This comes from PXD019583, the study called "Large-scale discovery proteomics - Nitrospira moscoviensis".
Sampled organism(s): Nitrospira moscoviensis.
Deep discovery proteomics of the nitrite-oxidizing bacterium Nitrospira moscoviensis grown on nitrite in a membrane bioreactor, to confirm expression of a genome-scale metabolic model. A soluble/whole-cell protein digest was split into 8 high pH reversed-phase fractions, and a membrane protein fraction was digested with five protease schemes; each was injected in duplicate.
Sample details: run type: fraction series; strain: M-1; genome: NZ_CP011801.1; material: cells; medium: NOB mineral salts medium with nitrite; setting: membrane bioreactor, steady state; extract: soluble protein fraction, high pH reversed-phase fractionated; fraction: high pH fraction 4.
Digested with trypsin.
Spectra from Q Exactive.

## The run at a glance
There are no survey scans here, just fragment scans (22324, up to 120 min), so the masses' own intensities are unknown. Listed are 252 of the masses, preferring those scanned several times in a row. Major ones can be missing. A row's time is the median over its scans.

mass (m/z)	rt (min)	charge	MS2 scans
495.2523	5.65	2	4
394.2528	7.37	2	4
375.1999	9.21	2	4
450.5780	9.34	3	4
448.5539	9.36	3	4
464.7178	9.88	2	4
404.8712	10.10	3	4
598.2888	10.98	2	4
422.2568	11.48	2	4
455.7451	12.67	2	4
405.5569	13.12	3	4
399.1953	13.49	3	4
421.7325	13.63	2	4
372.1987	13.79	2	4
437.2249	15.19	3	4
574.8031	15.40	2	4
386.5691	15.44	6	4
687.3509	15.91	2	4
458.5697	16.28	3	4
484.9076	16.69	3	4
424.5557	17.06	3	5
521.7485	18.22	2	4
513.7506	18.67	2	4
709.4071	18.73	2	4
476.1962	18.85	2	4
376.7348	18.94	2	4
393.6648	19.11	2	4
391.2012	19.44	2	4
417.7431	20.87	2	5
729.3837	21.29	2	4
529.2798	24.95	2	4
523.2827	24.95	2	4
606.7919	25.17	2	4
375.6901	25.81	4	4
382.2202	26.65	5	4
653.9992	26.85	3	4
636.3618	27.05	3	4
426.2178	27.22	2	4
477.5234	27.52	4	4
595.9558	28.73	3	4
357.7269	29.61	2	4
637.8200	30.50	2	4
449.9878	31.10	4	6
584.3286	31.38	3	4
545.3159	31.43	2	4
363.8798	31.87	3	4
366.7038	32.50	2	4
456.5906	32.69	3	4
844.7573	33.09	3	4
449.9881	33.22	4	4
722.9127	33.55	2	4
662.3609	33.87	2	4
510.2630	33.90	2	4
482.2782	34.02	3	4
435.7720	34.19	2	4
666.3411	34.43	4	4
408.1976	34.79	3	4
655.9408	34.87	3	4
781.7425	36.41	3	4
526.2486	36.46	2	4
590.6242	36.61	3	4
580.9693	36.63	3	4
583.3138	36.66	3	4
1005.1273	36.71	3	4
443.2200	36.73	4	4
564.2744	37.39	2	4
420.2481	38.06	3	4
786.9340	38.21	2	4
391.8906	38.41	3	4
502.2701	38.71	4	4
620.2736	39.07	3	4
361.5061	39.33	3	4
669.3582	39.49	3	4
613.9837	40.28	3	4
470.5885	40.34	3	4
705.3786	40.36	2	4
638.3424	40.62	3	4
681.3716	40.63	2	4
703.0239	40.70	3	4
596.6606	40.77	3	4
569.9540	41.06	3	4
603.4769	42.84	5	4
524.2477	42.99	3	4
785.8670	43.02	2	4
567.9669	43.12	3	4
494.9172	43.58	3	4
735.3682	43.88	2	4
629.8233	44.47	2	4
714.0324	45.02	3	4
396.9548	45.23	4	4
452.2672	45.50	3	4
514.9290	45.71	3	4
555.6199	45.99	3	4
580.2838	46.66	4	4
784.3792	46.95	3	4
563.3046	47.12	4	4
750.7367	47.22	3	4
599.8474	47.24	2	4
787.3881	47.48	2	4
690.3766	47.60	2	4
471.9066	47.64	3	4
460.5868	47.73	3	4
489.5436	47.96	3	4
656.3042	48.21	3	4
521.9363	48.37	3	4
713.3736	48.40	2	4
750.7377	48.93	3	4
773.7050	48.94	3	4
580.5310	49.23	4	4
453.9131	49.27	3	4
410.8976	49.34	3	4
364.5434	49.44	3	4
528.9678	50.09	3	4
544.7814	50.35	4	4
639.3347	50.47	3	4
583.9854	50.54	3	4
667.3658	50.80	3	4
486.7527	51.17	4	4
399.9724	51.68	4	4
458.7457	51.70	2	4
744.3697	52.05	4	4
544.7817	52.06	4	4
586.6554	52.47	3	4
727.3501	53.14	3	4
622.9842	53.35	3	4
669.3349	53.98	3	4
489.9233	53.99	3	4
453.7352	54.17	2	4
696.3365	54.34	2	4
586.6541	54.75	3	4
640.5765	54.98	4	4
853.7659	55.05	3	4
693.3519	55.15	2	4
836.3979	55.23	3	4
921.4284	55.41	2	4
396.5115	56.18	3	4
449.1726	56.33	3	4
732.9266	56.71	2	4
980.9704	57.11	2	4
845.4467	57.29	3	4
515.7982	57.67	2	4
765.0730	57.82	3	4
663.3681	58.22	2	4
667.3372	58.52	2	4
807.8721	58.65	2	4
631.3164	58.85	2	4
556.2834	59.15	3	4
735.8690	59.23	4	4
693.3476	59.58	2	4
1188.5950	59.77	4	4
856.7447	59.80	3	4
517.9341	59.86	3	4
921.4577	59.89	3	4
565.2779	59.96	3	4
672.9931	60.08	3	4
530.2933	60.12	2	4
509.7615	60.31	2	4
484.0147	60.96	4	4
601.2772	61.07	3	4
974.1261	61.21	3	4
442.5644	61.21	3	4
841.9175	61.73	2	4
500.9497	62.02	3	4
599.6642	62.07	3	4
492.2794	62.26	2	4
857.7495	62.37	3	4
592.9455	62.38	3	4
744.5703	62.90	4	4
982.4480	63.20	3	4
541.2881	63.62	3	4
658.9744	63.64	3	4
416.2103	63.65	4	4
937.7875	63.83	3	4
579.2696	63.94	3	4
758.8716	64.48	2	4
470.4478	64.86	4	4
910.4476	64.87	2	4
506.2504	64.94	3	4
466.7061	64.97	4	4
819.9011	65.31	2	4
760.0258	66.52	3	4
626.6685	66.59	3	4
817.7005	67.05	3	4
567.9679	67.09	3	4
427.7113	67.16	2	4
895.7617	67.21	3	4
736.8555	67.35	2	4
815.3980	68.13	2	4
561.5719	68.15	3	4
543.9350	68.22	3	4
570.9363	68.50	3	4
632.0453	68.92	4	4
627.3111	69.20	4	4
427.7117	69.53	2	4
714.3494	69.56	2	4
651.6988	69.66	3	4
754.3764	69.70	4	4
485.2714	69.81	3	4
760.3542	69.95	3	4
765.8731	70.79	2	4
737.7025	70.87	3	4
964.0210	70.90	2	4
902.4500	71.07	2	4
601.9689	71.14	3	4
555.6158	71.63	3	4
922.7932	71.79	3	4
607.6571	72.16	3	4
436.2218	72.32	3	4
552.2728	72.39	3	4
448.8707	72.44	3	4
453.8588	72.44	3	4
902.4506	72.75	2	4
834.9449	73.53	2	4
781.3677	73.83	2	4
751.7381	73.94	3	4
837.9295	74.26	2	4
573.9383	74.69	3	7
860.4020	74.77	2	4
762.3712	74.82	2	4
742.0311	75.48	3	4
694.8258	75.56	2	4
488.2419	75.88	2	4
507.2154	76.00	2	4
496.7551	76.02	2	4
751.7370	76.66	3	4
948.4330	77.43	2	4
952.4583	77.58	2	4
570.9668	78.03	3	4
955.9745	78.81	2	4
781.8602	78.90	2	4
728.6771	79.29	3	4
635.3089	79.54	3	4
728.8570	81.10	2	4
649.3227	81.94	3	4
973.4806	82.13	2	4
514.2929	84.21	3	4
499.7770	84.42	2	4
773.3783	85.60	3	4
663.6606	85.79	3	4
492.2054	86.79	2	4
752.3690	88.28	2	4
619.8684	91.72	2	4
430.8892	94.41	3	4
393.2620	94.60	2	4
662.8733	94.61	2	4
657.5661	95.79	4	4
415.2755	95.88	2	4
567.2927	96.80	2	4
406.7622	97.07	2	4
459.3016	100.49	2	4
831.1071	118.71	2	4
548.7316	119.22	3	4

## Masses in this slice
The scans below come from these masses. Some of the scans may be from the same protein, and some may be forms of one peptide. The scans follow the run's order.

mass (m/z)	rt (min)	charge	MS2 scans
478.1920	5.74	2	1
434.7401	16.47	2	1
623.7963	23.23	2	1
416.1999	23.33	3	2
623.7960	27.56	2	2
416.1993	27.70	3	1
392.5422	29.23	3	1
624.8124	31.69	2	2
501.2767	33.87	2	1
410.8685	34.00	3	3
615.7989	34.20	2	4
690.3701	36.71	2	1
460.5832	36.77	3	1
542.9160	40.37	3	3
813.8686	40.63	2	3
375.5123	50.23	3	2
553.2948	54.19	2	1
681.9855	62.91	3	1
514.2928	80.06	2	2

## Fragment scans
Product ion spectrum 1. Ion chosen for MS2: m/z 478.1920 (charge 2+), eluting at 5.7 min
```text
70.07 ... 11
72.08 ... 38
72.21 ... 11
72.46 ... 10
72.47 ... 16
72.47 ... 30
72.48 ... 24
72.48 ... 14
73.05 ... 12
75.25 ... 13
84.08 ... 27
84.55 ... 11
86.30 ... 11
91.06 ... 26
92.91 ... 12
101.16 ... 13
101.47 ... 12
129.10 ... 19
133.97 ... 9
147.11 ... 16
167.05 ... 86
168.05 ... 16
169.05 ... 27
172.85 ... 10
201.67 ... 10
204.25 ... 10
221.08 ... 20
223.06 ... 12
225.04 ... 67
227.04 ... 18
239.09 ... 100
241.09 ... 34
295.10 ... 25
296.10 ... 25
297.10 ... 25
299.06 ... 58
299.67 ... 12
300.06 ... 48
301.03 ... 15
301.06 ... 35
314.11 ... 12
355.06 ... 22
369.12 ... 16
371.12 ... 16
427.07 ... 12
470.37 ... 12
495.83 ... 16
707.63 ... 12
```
Marked peaks: no assignments
Top candidate: no peptide assigned

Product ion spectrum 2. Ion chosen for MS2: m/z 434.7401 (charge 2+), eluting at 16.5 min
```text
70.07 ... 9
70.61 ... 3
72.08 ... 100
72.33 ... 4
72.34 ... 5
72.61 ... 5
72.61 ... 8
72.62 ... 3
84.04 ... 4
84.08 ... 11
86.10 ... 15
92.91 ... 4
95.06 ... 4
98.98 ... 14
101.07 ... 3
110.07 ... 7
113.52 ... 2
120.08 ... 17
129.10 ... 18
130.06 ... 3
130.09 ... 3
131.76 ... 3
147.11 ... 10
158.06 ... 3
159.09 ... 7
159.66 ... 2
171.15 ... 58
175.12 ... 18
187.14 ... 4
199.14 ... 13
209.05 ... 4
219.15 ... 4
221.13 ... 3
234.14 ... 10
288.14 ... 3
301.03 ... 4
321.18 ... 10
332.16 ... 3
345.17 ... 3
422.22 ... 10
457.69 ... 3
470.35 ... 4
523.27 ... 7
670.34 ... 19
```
Marked peaks: {"immonium V": 72.08, "immonium K-17": 84.08, "immonium F": 120.08, "y1-18": 129.10, "y1-17": 130.09, "y1": 147.11, "a2": 171.15, "b2": 199.14, "y2": 234.14, "y3": 321.18, "y4": 422.22, "y5": 523.27, "y6": 670.34}
Top candidate: VVFTTSSK [0.99]
Protein: Uncharacterized protein (NITMOv2_3807, A0A0K2GHT8)

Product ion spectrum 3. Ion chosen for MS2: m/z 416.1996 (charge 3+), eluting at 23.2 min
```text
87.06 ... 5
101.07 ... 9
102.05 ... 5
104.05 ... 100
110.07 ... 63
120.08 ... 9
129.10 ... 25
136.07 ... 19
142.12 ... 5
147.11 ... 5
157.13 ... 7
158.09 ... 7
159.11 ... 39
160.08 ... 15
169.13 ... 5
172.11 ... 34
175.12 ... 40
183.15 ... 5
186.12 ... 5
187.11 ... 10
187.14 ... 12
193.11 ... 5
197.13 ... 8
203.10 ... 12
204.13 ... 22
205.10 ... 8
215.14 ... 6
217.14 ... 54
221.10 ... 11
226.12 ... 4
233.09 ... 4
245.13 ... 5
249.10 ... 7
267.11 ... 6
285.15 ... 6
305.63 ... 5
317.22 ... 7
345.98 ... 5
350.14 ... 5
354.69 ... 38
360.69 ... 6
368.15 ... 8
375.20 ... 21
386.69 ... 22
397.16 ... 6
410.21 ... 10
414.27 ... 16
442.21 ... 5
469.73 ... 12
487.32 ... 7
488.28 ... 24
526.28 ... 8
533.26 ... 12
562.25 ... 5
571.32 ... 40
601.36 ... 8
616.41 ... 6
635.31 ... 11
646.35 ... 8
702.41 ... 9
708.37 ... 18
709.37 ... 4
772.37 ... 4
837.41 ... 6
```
Marked peaks: {"immonium E": 102.05, "immonium M": 104.05, "immonium H": 110.07, "y1-17": 158.09, "y1": 175.12, "a2": 217.14, "b2": 245.13, "TEH-18 internal": 350.14, "y6-64(2+)": 354.69, "TEH internal": 368.15, "y3": 375.20, "y6(2+)": 386.69, "y7-18(2+)": 442.21, "y4": 488.28, "y5-64": 571.32, "y5": 635.31, "y6-64": 708.37, "y6": 772.37, "y7-64": 837.41}
Top candidate: MLTEHM(+15.99)IAER [0.99]
Protein: DUF465 domain-containing protein (NITMOv2_1470, A0A0K2GBD3)

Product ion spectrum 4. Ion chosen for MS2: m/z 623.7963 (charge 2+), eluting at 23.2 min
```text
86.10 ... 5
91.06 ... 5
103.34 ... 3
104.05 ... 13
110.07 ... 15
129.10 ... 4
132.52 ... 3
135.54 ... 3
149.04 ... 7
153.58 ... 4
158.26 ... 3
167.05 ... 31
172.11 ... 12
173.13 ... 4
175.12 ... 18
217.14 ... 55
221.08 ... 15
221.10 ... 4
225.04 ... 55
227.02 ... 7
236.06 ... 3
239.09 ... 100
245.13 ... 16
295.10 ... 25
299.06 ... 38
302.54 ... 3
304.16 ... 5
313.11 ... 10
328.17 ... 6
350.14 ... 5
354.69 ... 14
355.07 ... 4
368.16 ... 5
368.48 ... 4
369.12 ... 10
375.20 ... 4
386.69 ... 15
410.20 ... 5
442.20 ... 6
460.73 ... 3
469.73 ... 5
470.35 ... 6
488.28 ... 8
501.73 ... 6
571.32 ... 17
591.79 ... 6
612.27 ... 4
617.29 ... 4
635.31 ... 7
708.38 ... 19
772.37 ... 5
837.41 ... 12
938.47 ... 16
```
Same neutral mass as scan 3, in a different charge state and at about the same time. Shared peaks include scan 3's b2, y1, y3, y4, y5, y6 and y6(2+).
Marked peaks: {"immonium L/I": 86.10, "immonium M": 104.05, "immonium H": 110.07, "y1": 175.12, "a2": 217.14, "b2": 245.13, "y2": 304.16, "b3-18": 328.17, "TEH-18 internal": 350.14, "y6-64(2+)": 354.69, "TEH internal": 368.16, "y3": 375.20, "y6(2+)": 386.69, "y7-18(2+)": 442.20, "y4": 488.28, "y8(2+)": 501.73, "y5-64": 571.32, "b5": 612.27, "y5": 635.31, "y6-64": 708.38, "y6": 772.37, "y7-64": 837.41, "y8-64": 938.47}
Top candidate: MLTEHM(+15.99)IAER [0.99]
Protein: DUF465 domain-containing protein (NITMOv2_1470, A0A0K2GBD3)

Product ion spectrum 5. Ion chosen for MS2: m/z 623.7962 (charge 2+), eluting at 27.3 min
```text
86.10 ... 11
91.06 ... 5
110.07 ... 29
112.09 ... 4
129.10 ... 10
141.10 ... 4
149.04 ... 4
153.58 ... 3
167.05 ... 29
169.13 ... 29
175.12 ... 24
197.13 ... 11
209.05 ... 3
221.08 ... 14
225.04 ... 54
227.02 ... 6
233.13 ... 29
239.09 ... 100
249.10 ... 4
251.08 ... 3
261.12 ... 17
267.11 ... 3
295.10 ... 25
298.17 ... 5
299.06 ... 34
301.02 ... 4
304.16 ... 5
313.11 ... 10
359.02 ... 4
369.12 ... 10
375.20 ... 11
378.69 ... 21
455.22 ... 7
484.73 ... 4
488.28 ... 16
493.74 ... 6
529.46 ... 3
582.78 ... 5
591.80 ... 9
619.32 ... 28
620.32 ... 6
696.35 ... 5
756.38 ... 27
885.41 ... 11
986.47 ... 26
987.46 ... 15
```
Same precursor as scan 4, but 4 min later. A modification may sit on another residue here, which would move the fragments between the two sites. Shared peaks include scan 4's y1, y2, y3 and y4.
Marked peaks: {"immonium L/I": 86.10, "immonium H": 110.07, "immonium R-17": 112.09, "y1": 175.12, "b2-64": 197.13, "a2": 233.13, "b2": 261.12, "b3-64": 298.17, "y2": 304.16, "y3": 375.20, "y6(2+)": 378.69, "y8-18(2+)": 484.73, "y4": 488.28, "y8(2+)": 493.74, "parent-64(2+)": 591.80, "y5": 619.32, "y6": 756.38, "y8": 986.47}
Top candidate: M(+15.99)LTEHMIAER [0.99]
Protein: DUF465 domain-containing protein (NITMOv2_1470, A0A0K2GBD3)

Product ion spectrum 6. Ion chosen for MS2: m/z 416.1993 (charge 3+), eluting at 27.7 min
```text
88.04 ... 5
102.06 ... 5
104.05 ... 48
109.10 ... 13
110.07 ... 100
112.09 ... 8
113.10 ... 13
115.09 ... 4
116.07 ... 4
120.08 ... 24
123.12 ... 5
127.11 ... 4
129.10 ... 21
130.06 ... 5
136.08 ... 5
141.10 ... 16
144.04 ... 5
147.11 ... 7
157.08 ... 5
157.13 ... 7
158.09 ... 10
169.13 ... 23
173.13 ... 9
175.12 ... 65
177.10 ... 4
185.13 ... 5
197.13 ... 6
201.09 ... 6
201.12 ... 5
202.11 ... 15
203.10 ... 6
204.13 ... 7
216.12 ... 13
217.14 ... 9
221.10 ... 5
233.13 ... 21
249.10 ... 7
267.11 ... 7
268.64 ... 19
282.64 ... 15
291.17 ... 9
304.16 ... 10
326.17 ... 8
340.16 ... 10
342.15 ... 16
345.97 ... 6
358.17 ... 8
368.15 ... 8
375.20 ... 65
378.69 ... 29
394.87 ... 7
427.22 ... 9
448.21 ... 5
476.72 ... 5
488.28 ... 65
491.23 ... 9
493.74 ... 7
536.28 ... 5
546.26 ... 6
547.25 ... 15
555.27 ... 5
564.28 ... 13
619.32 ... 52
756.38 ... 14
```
Same precursor as scan 3, but 5 min later. A modification may sit on another residue here, which would move the fragments between the two sites. Shared peaks include that scan's y1, y3 and y4.
Marked peaks: {"immonium E": 102.06, "immonium M": 104.05, "immonium H": 110.07, "immonium R-17": 112.09, "IA-28 internal": 157.13, "y1-17": 158.09, "y1": 175.12, "IA internal": 185.13, "b2-64": 197.13, "AE internal": 201.09, "a2": 233.13, "EH-18 internal": 249.10, "EH internal": 267.11, "y2": 304.16, "y3-17": 358.17, "TEH internal": 368.15, "y3": 375.20, "y6(2+)": 378.69, "parent-64(3+)": 394.87, "b4-64": 427.22, "y4": 488.28, "y8(2+)": 493.74, "b5-64": 564.28, "y5": 619.32, "y6": 756.38}
Top candidate: M(+15.99)LTEHMIAER [0.99]
Protein: DUF465 domain-containing protein (NITMOv2_1470, A0A0K2GBD3)

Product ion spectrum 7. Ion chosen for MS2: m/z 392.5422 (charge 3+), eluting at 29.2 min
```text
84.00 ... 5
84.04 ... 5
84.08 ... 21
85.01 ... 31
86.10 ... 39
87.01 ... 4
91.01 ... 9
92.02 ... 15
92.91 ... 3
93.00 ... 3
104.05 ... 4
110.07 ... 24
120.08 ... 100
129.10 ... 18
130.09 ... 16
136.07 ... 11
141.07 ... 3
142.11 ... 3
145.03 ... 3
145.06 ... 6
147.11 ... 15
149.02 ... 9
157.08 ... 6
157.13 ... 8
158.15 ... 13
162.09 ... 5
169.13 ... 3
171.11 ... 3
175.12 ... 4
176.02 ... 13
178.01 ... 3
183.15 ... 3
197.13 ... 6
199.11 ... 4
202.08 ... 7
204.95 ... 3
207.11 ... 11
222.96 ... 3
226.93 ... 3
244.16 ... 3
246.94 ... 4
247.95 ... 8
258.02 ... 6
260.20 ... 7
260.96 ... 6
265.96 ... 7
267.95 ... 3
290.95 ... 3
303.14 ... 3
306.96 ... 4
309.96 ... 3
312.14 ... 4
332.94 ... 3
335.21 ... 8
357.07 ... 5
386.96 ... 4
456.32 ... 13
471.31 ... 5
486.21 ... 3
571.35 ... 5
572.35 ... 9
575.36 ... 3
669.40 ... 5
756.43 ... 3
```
Marked peaks: {"immonium K-17": 84.08, "immonium L/I": 86.10, "immonium H": 110.07, "immonium F": 120.08, "y1-18": 129.10, "y1-17": 130.09, "immonium Y": 136.07, "SG internal": 145.06, "y1": 147.11, "PV-28 internal": 169.13, "PV internal": 197.13, "SGG internal": 202.08, "a2": 207.11, "y2": 260.20, "y4": 456.32, "y6": 756.43}
Top candidate: FSGGAYHPVLK [0.90]
Protein: ParB-like N-terminal domain-containing protein (NITMOv2_0036, A0A0K2G6C6)

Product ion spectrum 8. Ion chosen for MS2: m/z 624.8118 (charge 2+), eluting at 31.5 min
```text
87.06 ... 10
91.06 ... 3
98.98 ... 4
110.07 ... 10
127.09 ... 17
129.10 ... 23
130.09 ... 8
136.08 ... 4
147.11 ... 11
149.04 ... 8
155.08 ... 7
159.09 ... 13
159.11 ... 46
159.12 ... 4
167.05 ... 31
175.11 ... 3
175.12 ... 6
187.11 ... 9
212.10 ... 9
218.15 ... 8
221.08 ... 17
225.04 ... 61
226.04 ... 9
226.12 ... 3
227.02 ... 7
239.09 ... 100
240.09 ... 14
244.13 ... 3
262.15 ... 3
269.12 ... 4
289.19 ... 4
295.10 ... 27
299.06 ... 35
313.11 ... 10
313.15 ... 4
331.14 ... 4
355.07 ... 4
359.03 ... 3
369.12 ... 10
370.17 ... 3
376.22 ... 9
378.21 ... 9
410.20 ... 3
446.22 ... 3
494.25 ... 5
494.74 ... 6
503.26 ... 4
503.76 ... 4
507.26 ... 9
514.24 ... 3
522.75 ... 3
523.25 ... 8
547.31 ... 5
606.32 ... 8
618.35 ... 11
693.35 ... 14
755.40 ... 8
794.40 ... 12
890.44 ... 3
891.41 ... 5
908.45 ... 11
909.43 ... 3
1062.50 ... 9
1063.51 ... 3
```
Marked peaks: {"immonium N": 87.06, "y1-18": 129.10, "y1-17": 130.09, "y1": 147.11, "a2": 159.11, "b2": 187.11, "y2": 218.15, "b3-18": 226.12, "b3": 244.13, "GPN internal": 269.12, "y3": 289.19, "GPNT internal": 370.17, "y4": 376.22, "y9-17(2+)": 446.22, "y10-18(2+)": 494.25, "y10-17(2+)": 494.74, "y10(2+)": 503.26, "y10(2+) isotope": 503.76, "y5": 507.26, "y11-18(2+)": 522.75, "y11-17(2+)": 523.25, "y6": 606.32, "y7": 693.35, "y8": 794.40, "y9-18": 890.44, "y9-17": 891.41, "y9": 908.45}
Top candidate: SVGPNTSVMSAAK [0.99]
Protein: CBS domain-containing protein (NITMOv2_1735, A0A0K2GB32)

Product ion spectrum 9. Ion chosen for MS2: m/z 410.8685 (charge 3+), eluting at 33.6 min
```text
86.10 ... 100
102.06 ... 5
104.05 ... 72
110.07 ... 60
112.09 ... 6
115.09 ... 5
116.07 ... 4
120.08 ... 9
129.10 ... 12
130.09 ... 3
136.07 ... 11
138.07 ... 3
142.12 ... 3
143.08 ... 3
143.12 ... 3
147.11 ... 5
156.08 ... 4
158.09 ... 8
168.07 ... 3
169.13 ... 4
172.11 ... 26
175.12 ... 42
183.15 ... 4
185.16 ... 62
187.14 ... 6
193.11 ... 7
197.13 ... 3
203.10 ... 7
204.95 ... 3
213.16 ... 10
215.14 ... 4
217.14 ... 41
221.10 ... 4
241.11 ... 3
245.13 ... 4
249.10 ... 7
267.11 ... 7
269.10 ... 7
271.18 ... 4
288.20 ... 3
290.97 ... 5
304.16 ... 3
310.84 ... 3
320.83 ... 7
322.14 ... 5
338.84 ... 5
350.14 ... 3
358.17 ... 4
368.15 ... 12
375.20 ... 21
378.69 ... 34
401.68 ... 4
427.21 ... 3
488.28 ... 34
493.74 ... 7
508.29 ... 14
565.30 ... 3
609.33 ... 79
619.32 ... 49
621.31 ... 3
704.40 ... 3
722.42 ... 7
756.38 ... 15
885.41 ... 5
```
Against scan 6, the neutral mass is about 15.99 Da lighter. The peaks in common include scan 6's y1, y2, y3, y4, y5, y6, y6(2+) and y8(2+).
Marked peaks: {"immonium L/I": 86.10, "immonium E": 102.06, "immonium M": 104.05, "immonium H": 110.07, "immonium R-17": 112.09, "y1-17": 158.09, "y1": 175.12, "LT-28 internal": 187.14, "LT-18 internal": 197.13, "LT internal": 215.14, "a2": 217.14, "HM-28 internal": 241.11, "b2": 245.13, "EH-18 internal": 249.10, "EH internal": 267.11, "HM internal": 269.10, "y2": 304.16, "TEH-18 internal": 350.14, "y3-17": 358.17, "TEH internal": 368.15, "y3": 375.20, "y6(2+)": 378.69, "y4": 488.28, "y8(2+)": 493.74, "y5": 619.32, "y6": 756.38}
Top candidate: MLTEHMIAER [0.99]
Protein: DUF465 domain-containing protein (NITMOv2_1470, A0A0K2GBD3)

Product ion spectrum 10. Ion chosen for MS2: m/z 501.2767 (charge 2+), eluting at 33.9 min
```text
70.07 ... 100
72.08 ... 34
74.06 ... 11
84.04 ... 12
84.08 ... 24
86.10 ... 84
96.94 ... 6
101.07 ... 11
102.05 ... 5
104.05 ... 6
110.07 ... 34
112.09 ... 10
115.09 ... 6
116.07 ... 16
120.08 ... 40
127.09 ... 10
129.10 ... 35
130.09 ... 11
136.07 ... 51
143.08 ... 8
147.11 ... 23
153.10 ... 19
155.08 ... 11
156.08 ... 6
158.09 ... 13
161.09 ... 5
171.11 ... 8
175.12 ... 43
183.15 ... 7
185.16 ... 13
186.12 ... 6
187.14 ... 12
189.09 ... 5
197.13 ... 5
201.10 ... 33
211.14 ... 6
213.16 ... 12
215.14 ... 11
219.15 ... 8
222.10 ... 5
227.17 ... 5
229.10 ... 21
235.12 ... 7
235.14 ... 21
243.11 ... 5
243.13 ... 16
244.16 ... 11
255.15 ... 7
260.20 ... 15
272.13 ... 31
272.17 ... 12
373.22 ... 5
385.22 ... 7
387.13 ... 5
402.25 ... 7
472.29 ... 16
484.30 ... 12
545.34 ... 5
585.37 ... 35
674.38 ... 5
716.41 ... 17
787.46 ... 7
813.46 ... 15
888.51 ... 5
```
Marked peaks: {"immonium P": 70.07, "immonium V": 72.08, "immonium T": 74.06, "immonium L/I": 86.10, "immonium M": 104.05, "immonium R-17": 112.09, "y1-17": 158.09, "a2": 161.09, "y1": 175.12, "b2": 189.09, "y2-17": 255.15, "y2": 272.17, "y3": 373.22, "y4": 472.29, "y5": 585.37, "y6": 716.41, "y7": 813.46}
Top candidate: STPMLVTPR [0.90]
Protein: Putative Glycosyl transferase, group 1 (NITMOv2_3491, A0A0K2GG01)

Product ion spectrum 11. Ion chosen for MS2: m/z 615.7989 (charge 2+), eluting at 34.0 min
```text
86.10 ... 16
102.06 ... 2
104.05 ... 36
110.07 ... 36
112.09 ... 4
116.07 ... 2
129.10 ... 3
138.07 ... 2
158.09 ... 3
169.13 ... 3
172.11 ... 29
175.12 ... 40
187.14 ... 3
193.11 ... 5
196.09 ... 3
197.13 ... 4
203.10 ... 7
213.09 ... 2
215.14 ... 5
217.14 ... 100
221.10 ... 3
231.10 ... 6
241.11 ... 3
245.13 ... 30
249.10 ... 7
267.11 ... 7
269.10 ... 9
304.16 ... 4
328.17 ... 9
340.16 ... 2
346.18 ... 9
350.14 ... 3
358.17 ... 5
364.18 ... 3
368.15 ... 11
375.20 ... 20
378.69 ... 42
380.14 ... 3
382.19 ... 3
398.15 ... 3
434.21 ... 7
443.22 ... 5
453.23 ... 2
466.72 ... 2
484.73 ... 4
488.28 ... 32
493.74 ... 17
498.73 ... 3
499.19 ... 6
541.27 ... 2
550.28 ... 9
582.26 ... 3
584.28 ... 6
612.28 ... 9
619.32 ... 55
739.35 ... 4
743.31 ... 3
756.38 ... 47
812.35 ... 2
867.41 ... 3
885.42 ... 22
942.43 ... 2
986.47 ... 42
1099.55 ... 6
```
Same neutral mass as scan 9, in a different charge state and at about the same time. Shared peaks include scan 9's y1, y2, y3, y4, y5, y6, y6(2+) and y8(2+).
Marked peaks: {"immonium L/I": 86.10, "immonium E": 102.06, "immonium M": 104.05, "immonium H": 110.07, "immonium R-17": 112.09, "y1-17": 158.09, "y1": 175.12, "LT-28 internal": 187.14, "LT-18 internal": 197.13, "TE-28 internal": 203.10, "TE-18 internal": 213.09, "LT internal": 215.14, "a2": 217.14, "TE internal": 231.10, "b2": 245.13, "EH-18 internal": 249.10, "EH internal": 267.11, "y2": 304.16, "b3-18": 328.17, "b3": 346.18, "TEH-18 internal": 350.14, "y3-17": 358.17, "TEH internal": 368.15, "y3": 375.20, "y6(2+)": 378.69, "EHM-18 internal": 380.14, "HMI internal": 382.19, "EHM internal": 398.15, "y7-18(2+)": 434.21, "y7(2+)": 443.22, "y8-18(2+)": 484.73, "y4": 488.28, "y8(2+)": 493.74, "y9-18(2+)": 541.27, "y9(2+)": 550.28, "a5": 584.28, "b5": 612.28, "y5": 619.32, "y6-17": 739.35, "b6": 743.31, "y6": 756.38, "y7-18": 867.41, "y7": 885.42, "y8": 986.47, "y9": 1099.55}
Top candidate: MLTEHMIAER [0.99]
Protein: DUF465 domain-containing protein (NITMOv2_1470, A0A0K2GBD3)

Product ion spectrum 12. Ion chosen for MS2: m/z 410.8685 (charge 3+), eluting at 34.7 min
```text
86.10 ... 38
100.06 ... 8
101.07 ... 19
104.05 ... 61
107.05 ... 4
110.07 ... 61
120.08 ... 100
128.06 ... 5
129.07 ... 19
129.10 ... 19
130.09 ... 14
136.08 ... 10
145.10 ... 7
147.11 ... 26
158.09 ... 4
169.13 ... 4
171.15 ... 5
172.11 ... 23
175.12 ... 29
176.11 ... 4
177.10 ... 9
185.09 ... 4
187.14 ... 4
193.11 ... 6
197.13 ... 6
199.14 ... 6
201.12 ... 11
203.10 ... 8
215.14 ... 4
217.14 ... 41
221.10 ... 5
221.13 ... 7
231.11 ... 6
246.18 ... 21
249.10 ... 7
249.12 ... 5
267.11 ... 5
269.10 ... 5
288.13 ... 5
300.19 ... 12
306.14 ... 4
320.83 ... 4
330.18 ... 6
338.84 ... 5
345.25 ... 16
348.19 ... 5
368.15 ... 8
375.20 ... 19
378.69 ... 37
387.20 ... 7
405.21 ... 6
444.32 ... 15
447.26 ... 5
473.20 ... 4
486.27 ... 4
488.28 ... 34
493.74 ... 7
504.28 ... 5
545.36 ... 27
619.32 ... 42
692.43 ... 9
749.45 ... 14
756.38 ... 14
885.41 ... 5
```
Same precursor as scan 9. Recurring here: that scan's y1, y3, y4, y5, y6, y6(2+) and y8(2+).
Marked peaks: {"immonium L/I": 86.10, "immonium M": 104.05, "immonium H": 110.07, "y1-17": 158.09, "y1": 175.12, "LT-28 internal": 187.14, "LT-18 internal": 197.13, "LT internal": 215.14, "a2": 217.14, "EH-18 internal": 249.10, "EH internal": 267.11, "TEH internal": 368.15, "y3": 375.20, "y6(2+)": 378.69, "y4": 488.28, "y8(2+)": 493.74, "y5": 619.32, "y6": 756.38}
Top candidate: MLTEHMIAER [0.99]
Protein: DUF465 domain-containing protein (NITMOv2_1470, A0A0K2GBD3)

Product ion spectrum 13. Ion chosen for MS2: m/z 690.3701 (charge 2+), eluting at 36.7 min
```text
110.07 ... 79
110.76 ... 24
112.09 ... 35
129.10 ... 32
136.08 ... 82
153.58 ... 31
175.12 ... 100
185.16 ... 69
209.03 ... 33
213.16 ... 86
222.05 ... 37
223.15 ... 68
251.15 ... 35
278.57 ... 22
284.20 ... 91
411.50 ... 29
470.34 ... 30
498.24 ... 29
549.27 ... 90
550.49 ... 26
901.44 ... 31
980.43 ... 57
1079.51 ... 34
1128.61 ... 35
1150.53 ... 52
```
Marked peaks: {"immonium R-17": 112.09, "immonium Y": 136.08, "y1": 175.12, "a2": 185.16, "b2": 213.16, "b3": 284.20, "y5": 549.27, "y9-17": 1079.51}
Top candidate: VLAVYREPYGGR [0.90]
Protein: ParB-like N-terminal domain-containing protein (NITMOv2_0036, A0A0K2G6C6)

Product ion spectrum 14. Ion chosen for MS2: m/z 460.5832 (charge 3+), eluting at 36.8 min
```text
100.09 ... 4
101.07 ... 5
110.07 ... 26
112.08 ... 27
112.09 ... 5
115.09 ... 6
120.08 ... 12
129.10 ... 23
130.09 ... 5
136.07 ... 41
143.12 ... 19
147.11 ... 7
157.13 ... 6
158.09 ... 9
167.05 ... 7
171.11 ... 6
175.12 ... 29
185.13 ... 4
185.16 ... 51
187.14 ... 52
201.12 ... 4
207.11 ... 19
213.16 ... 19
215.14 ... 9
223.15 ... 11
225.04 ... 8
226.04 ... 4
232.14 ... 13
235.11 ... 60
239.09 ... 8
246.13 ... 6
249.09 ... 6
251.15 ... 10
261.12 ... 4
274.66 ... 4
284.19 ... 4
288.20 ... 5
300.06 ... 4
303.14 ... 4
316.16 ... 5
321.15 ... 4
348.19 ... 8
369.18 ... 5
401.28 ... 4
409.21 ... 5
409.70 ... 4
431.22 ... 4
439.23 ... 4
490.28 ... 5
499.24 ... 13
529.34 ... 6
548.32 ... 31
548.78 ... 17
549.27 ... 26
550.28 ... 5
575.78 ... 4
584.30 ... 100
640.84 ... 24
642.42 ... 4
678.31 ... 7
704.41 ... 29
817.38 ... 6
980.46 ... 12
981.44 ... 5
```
Same neutral mass as scan 13, at another charge and at about the same time. Recurring here: scan 13's b2, b3 and y1.
Marked peaks: {"immonium R-17": 112.09, "immonium Y": 136.07, "y1-17": 158.09, "y1": 175.12, "a2": 185.16, "b2": 213.16, "y2": 232.14, "b3": 284.19, "AVYR internal": 490.28, "y8(2+)": 499.24, "y9(2+)": 548.78, "y10-17(2+)": 575.78, "y10(2+)": 584.30, "y11(2+)": 640.84, "y6": 678.31, "y7-17": 817.38, "y8-17": 980.46}
Top candidate: VLAVYREPYGGR [0.99]
Protein: ParB-like N-terminal domain-containing protein (NITMOv2_0036, A0A0K2G6C6)

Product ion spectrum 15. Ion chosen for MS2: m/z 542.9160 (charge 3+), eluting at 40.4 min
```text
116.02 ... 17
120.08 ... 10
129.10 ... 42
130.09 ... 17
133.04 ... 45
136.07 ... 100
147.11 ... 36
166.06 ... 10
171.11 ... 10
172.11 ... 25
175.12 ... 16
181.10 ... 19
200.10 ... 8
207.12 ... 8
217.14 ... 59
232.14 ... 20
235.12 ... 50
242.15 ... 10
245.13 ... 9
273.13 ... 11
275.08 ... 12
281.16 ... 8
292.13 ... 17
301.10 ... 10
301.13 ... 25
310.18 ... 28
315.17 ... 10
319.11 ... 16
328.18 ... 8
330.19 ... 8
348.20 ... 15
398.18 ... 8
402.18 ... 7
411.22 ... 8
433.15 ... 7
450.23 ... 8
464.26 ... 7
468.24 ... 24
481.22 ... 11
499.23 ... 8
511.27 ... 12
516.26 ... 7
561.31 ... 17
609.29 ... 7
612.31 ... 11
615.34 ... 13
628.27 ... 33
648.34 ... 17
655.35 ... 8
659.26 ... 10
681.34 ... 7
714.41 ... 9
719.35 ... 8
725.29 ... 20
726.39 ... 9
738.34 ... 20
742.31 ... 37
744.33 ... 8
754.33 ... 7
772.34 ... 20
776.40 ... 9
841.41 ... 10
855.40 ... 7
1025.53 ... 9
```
Marked peaks: {"y1-18": 129.10, "y1-17": 130.09, "immonium C(cam)": 133.04, "immonium Y": 136.07, "y1": 147.11, "C(+57.02)GT-18 internal": 301.10, "y2": 310.18, "C(+57.02)GT internal": 319.11, "b3-18": 330.19, "b3": 348.20, "PHY internal": 398.18, "HYT internal": 402.18, "y3": 411.22, "NC(+57.02)GT internal": 433.15, "y4-18": 450.23, "y4": 468.24, "PHYT internal": 499.23, "b4": 511.27, "b5": 612.31, "y5": 628.27, "PHYTC(+57.02) internal": 659.26, "y6-17": 725.29, "y6": 742.31, "b6-18": 754.33, "b6": 772.34, "y7": 855.40}
Top candidate: LPHYTC(+57.02)LNC(+57.02)GTYK [0.99]
Protein: Large ribosomal subunit protein bL32 (rpmF, A0A0K2G7Z2)

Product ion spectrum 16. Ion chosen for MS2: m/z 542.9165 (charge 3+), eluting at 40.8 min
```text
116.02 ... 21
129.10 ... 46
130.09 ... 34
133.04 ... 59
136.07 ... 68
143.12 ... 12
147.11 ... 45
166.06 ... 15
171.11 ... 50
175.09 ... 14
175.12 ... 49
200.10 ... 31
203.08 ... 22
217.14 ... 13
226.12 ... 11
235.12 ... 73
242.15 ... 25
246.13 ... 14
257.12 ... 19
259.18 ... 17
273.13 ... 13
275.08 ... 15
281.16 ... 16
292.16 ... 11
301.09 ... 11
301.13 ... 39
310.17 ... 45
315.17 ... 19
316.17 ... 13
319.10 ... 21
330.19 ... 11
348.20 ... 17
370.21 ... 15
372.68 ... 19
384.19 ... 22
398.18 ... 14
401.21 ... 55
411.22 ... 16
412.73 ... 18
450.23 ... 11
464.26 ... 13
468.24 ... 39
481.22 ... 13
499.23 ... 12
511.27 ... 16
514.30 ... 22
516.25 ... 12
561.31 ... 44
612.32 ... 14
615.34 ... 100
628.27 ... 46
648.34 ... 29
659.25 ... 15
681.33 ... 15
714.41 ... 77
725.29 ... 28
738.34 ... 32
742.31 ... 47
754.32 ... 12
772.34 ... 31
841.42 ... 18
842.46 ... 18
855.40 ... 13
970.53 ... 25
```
The same precursor as scan 15 and at about the same time. Recurring here: that scan's b6, y1, y2, y3, y4, y5, y6 and y7.
Marked peaks: {"y1-18": 129.10, "y1-17": 130.09, "immonium C(cam)": 133.04, "immonium Y": 136.07, "y1": 147.11, "y2-18": 292.16, "C(+57.02)GT-18 internal": 301.09, "y2": 310.17, "C(+57.02)GT internal": 319.10, "b3-18": 330.19, "b3": 348.20, "PHY internal": 398.18, "y3": 411.22, "y4-18": 450.23, "y4": 468.24, "PHYT internal": 499.23, "b4": 511.27, "b5": 612.32, "y5": 628.27, "PHYTC(+57.02) internal": 659.25, "y6-17": 725.29, "y6": 742.31, "b6-18": 754.32, "b6": 772.34, "y7": 855.40}
Top candidate: LPHYTC(+57.02)LNC(+57.02)GTYK [0.99]
Protein: Large ribosomal subunit protein bL32 (rpmF, A0A0K2G7Z2)
Probable co-eluting peptide: LGAQVTLPER [z=2] - b2 171.11, y1 175.12, b3 242.15, y3 401.21, y4 514.30, y5 615.34, y6 714.41, y7 842.46, y9 970.53

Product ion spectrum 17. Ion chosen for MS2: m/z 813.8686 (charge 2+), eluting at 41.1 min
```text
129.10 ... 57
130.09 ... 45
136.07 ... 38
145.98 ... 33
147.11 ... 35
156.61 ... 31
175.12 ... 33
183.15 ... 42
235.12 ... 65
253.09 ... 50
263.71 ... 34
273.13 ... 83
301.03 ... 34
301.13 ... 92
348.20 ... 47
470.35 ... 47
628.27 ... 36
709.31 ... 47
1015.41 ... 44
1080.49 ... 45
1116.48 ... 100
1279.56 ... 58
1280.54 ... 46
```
Same neutral mass as scan 15, at another charge. The peaks in common include scan 15's b3, y1 and y5.
Marked peaks: {"y1-18": 129.10, "y1-17": 130.09, "immonium Y": 136.07, "y1": 147.11, "a2": 183.15, "b3": 348.20, "y5": 628.27, "y8": 1015.41, "y9": 1116.48, "y10": 1279.56}
Top candidate: LPHYTC(+57.02)LNC(+57.02)GTYK [0.90]
Protein: Large ribosomal subunit protein bL32 (rpmF, A0A0K2G7Z2)

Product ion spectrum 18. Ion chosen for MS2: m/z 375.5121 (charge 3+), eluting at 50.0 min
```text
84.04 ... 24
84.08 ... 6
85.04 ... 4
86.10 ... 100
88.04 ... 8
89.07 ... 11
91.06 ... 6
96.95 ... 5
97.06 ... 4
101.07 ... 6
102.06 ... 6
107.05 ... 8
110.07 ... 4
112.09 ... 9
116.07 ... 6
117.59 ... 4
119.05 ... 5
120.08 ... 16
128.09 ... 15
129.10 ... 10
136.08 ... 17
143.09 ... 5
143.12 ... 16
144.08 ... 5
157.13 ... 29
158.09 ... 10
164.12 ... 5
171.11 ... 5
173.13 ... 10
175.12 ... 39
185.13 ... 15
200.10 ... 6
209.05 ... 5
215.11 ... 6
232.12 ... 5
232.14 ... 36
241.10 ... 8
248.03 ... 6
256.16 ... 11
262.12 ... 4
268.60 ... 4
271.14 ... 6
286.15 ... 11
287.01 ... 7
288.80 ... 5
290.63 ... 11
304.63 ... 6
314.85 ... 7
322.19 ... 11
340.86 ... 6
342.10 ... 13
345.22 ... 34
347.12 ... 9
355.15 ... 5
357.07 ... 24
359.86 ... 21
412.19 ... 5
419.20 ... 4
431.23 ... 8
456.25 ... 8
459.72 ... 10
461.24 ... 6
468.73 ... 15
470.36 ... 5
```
Marked peaks: no assignments
Top candidate: no confident match

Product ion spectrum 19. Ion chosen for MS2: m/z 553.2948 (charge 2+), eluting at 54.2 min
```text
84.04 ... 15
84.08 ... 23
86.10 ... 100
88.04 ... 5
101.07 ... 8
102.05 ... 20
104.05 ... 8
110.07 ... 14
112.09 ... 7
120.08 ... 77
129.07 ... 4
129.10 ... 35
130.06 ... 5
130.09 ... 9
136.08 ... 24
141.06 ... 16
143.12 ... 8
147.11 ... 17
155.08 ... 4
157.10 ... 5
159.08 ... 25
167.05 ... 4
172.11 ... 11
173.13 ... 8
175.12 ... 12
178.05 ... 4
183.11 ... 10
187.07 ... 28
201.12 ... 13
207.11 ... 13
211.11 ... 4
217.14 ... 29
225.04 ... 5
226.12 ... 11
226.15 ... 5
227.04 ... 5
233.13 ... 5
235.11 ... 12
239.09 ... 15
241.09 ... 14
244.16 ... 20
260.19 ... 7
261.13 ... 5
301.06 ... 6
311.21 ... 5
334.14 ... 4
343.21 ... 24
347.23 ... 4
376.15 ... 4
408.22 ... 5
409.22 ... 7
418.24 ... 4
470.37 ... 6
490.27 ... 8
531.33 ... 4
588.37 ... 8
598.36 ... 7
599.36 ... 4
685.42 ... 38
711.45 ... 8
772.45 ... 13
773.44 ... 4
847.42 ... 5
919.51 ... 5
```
Marked peaks: {"immonium E-18": 84.04, "immonium K-17": 84.08, "immonium L/I": 86.10, "GA-28 internal": 101.07, "immonium E": 102.05, "immonium F": 120.08, "GA internal": 129.07, "y1-18": 129.10, "y1-17": 130.09, "y1": 147.11, "PG internal": 155.08, "a2": 159.08, "LS-28 internal": 173.13, "LS-18 internal": 183.11, "b2": 187.07, "LS internal": 201.12, "FS-28 internal": 207.11, "PGA internal": 226.12, "FS internal": 235.11, "y2": 260.19, "b3": 334.14, "y7(2+)": 343.21, "y3": 347.23, "y6": 588.37, "y7": 685.42, "y8": 772.45, "y9": 919.51}
Top candidate: GEFSPGALSLK [0.99]
Protein: Putative Glycosyl transferase, group 1 (NITMOv2_3491, A0A0K2GG01)

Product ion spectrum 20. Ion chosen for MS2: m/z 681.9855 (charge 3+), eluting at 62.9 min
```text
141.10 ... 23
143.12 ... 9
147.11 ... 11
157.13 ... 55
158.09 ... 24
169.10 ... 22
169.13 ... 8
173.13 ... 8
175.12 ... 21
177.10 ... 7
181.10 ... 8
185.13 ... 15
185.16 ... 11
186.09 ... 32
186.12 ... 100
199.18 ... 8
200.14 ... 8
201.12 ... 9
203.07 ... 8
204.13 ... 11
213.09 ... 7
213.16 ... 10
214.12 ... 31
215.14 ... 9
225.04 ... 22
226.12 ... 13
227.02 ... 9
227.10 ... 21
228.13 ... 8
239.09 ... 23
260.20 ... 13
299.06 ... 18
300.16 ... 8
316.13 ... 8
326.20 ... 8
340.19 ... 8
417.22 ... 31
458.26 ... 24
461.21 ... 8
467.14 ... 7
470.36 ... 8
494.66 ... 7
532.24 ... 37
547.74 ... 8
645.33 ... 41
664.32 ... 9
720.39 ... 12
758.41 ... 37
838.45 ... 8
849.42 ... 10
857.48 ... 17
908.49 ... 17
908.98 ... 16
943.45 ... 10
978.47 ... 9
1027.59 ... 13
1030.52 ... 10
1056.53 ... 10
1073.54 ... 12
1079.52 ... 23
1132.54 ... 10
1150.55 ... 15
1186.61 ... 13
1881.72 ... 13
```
Marked peaks: no assignments
Top candidate: not identified

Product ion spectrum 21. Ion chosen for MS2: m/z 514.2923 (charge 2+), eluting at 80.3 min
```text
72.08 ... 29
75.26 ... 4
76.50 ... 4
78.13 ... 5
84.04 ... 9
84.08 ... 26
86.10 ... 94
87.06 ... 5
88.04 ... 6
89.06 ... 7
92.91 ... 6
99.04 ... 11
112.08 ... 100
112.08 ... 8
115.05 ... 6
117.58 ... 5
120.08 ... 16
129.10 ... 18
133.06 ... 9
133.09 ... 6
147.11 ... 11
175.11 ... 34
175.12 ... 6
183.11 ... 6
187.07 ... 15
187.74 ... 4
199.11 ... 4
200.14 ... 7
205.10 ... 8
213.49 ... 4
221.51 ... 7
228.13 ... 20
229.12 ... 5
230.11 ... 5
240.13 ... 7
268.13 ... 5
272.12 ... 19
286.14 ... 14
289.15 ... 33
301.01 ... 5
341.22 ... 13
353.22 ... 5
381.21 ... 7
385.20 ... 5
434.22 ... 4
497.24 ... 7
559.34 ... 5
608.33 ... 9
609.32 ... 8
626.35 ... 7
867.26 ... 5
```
Marked peaks: no assignments
Top candidate: unidentified

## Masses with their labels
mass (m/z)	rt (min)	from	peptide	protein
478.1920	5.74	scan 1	unassigned	-
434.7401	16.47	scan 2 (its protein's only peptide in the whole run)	VVFTTSSK	Uncharacterized protein (A0A0K2GHT8) (rests on one peptide)
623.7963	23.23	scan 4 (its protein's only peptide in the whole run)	MLTEHM(+15.99)IAER	DUF465 domain-containing protein (A0A0K2GBD3) (rests on one peptide)
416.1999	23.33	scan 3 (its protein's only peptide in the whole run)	MLTEHM(+15.99)IAER	DUF465 domain-containing protein (A0A0K2GBD3) (rests on one peptide)
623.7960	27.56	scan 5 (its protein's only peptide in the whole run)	M(+15.99)LTEHMIAER	DUF465 domain-containing protein (A0A0K2GBD3) (rests on one peptide)
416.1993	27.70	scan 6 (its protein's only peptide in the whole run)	M(+15.99)LTEHMIAER	DUF465 domain-containing protein (A0A0K2GBD3) (rests on one peptide)
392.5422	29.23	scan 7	FSGGAYHPVLK	ParB-like N-terminal domain-containing protein (A0A0K2G6C6)
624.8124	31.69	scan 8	SVGPNTSVMSAAK	CBS domain-containing protein (A0A0K2GB32)
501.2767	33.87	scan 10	STPMLVTPR	Putative Glycosyl transferase, group 1 (A0A0K2GG01)
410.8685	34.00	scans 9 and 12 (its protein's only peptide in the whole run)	MLTEHMIAER	DUF465 domain-containing protein (A0A0K2GBD3) (rests on one peptide)
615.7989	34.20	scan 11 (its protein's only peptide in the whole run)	MLTEHMIAER	DUF465 domain-containing protein (A0A0K2GBD3) (rests on one peptide)
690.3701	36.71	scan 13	VLAVYREPYGGR	ParB-like N-terminal domain-containing protein (A0A0K2G6C6)
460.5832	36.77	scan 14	VLAVYREPYGGR	ParB-like N-terminal domain-containing protein (A0A0K2G6C6)
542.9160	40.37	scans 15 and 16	LPHYTC(+57.02)LNC(+57.02)GTYK	rpmF
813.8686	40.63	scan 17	LPHYTC(+57.02)LNC(+57.02)GTYK	rpmF
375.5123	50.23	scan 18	unassigned	-
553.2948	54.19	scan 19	GEFSPGALSLK	Putative Glycosyl transferase, group 1 (A0A0K2GG01)
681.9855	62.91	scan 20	unassigned	-
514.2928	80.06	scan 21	unassigned	-

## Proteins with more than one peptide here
- Scans 7, 13 and 14: 2 peptides of ParB-like N-terminal domain-containing protein (NITMOv2_0036, A0A0K2G6C6). These scans cover residues 54-65 and 214-224 of its 330 residues.
- Scans 10 and 19: 2 peptides of Putative Glycosyl transferase, group 1 (NITMOv2_3491, A0A0K2GG01). These scans cover residues 116-135 of its 394 residues.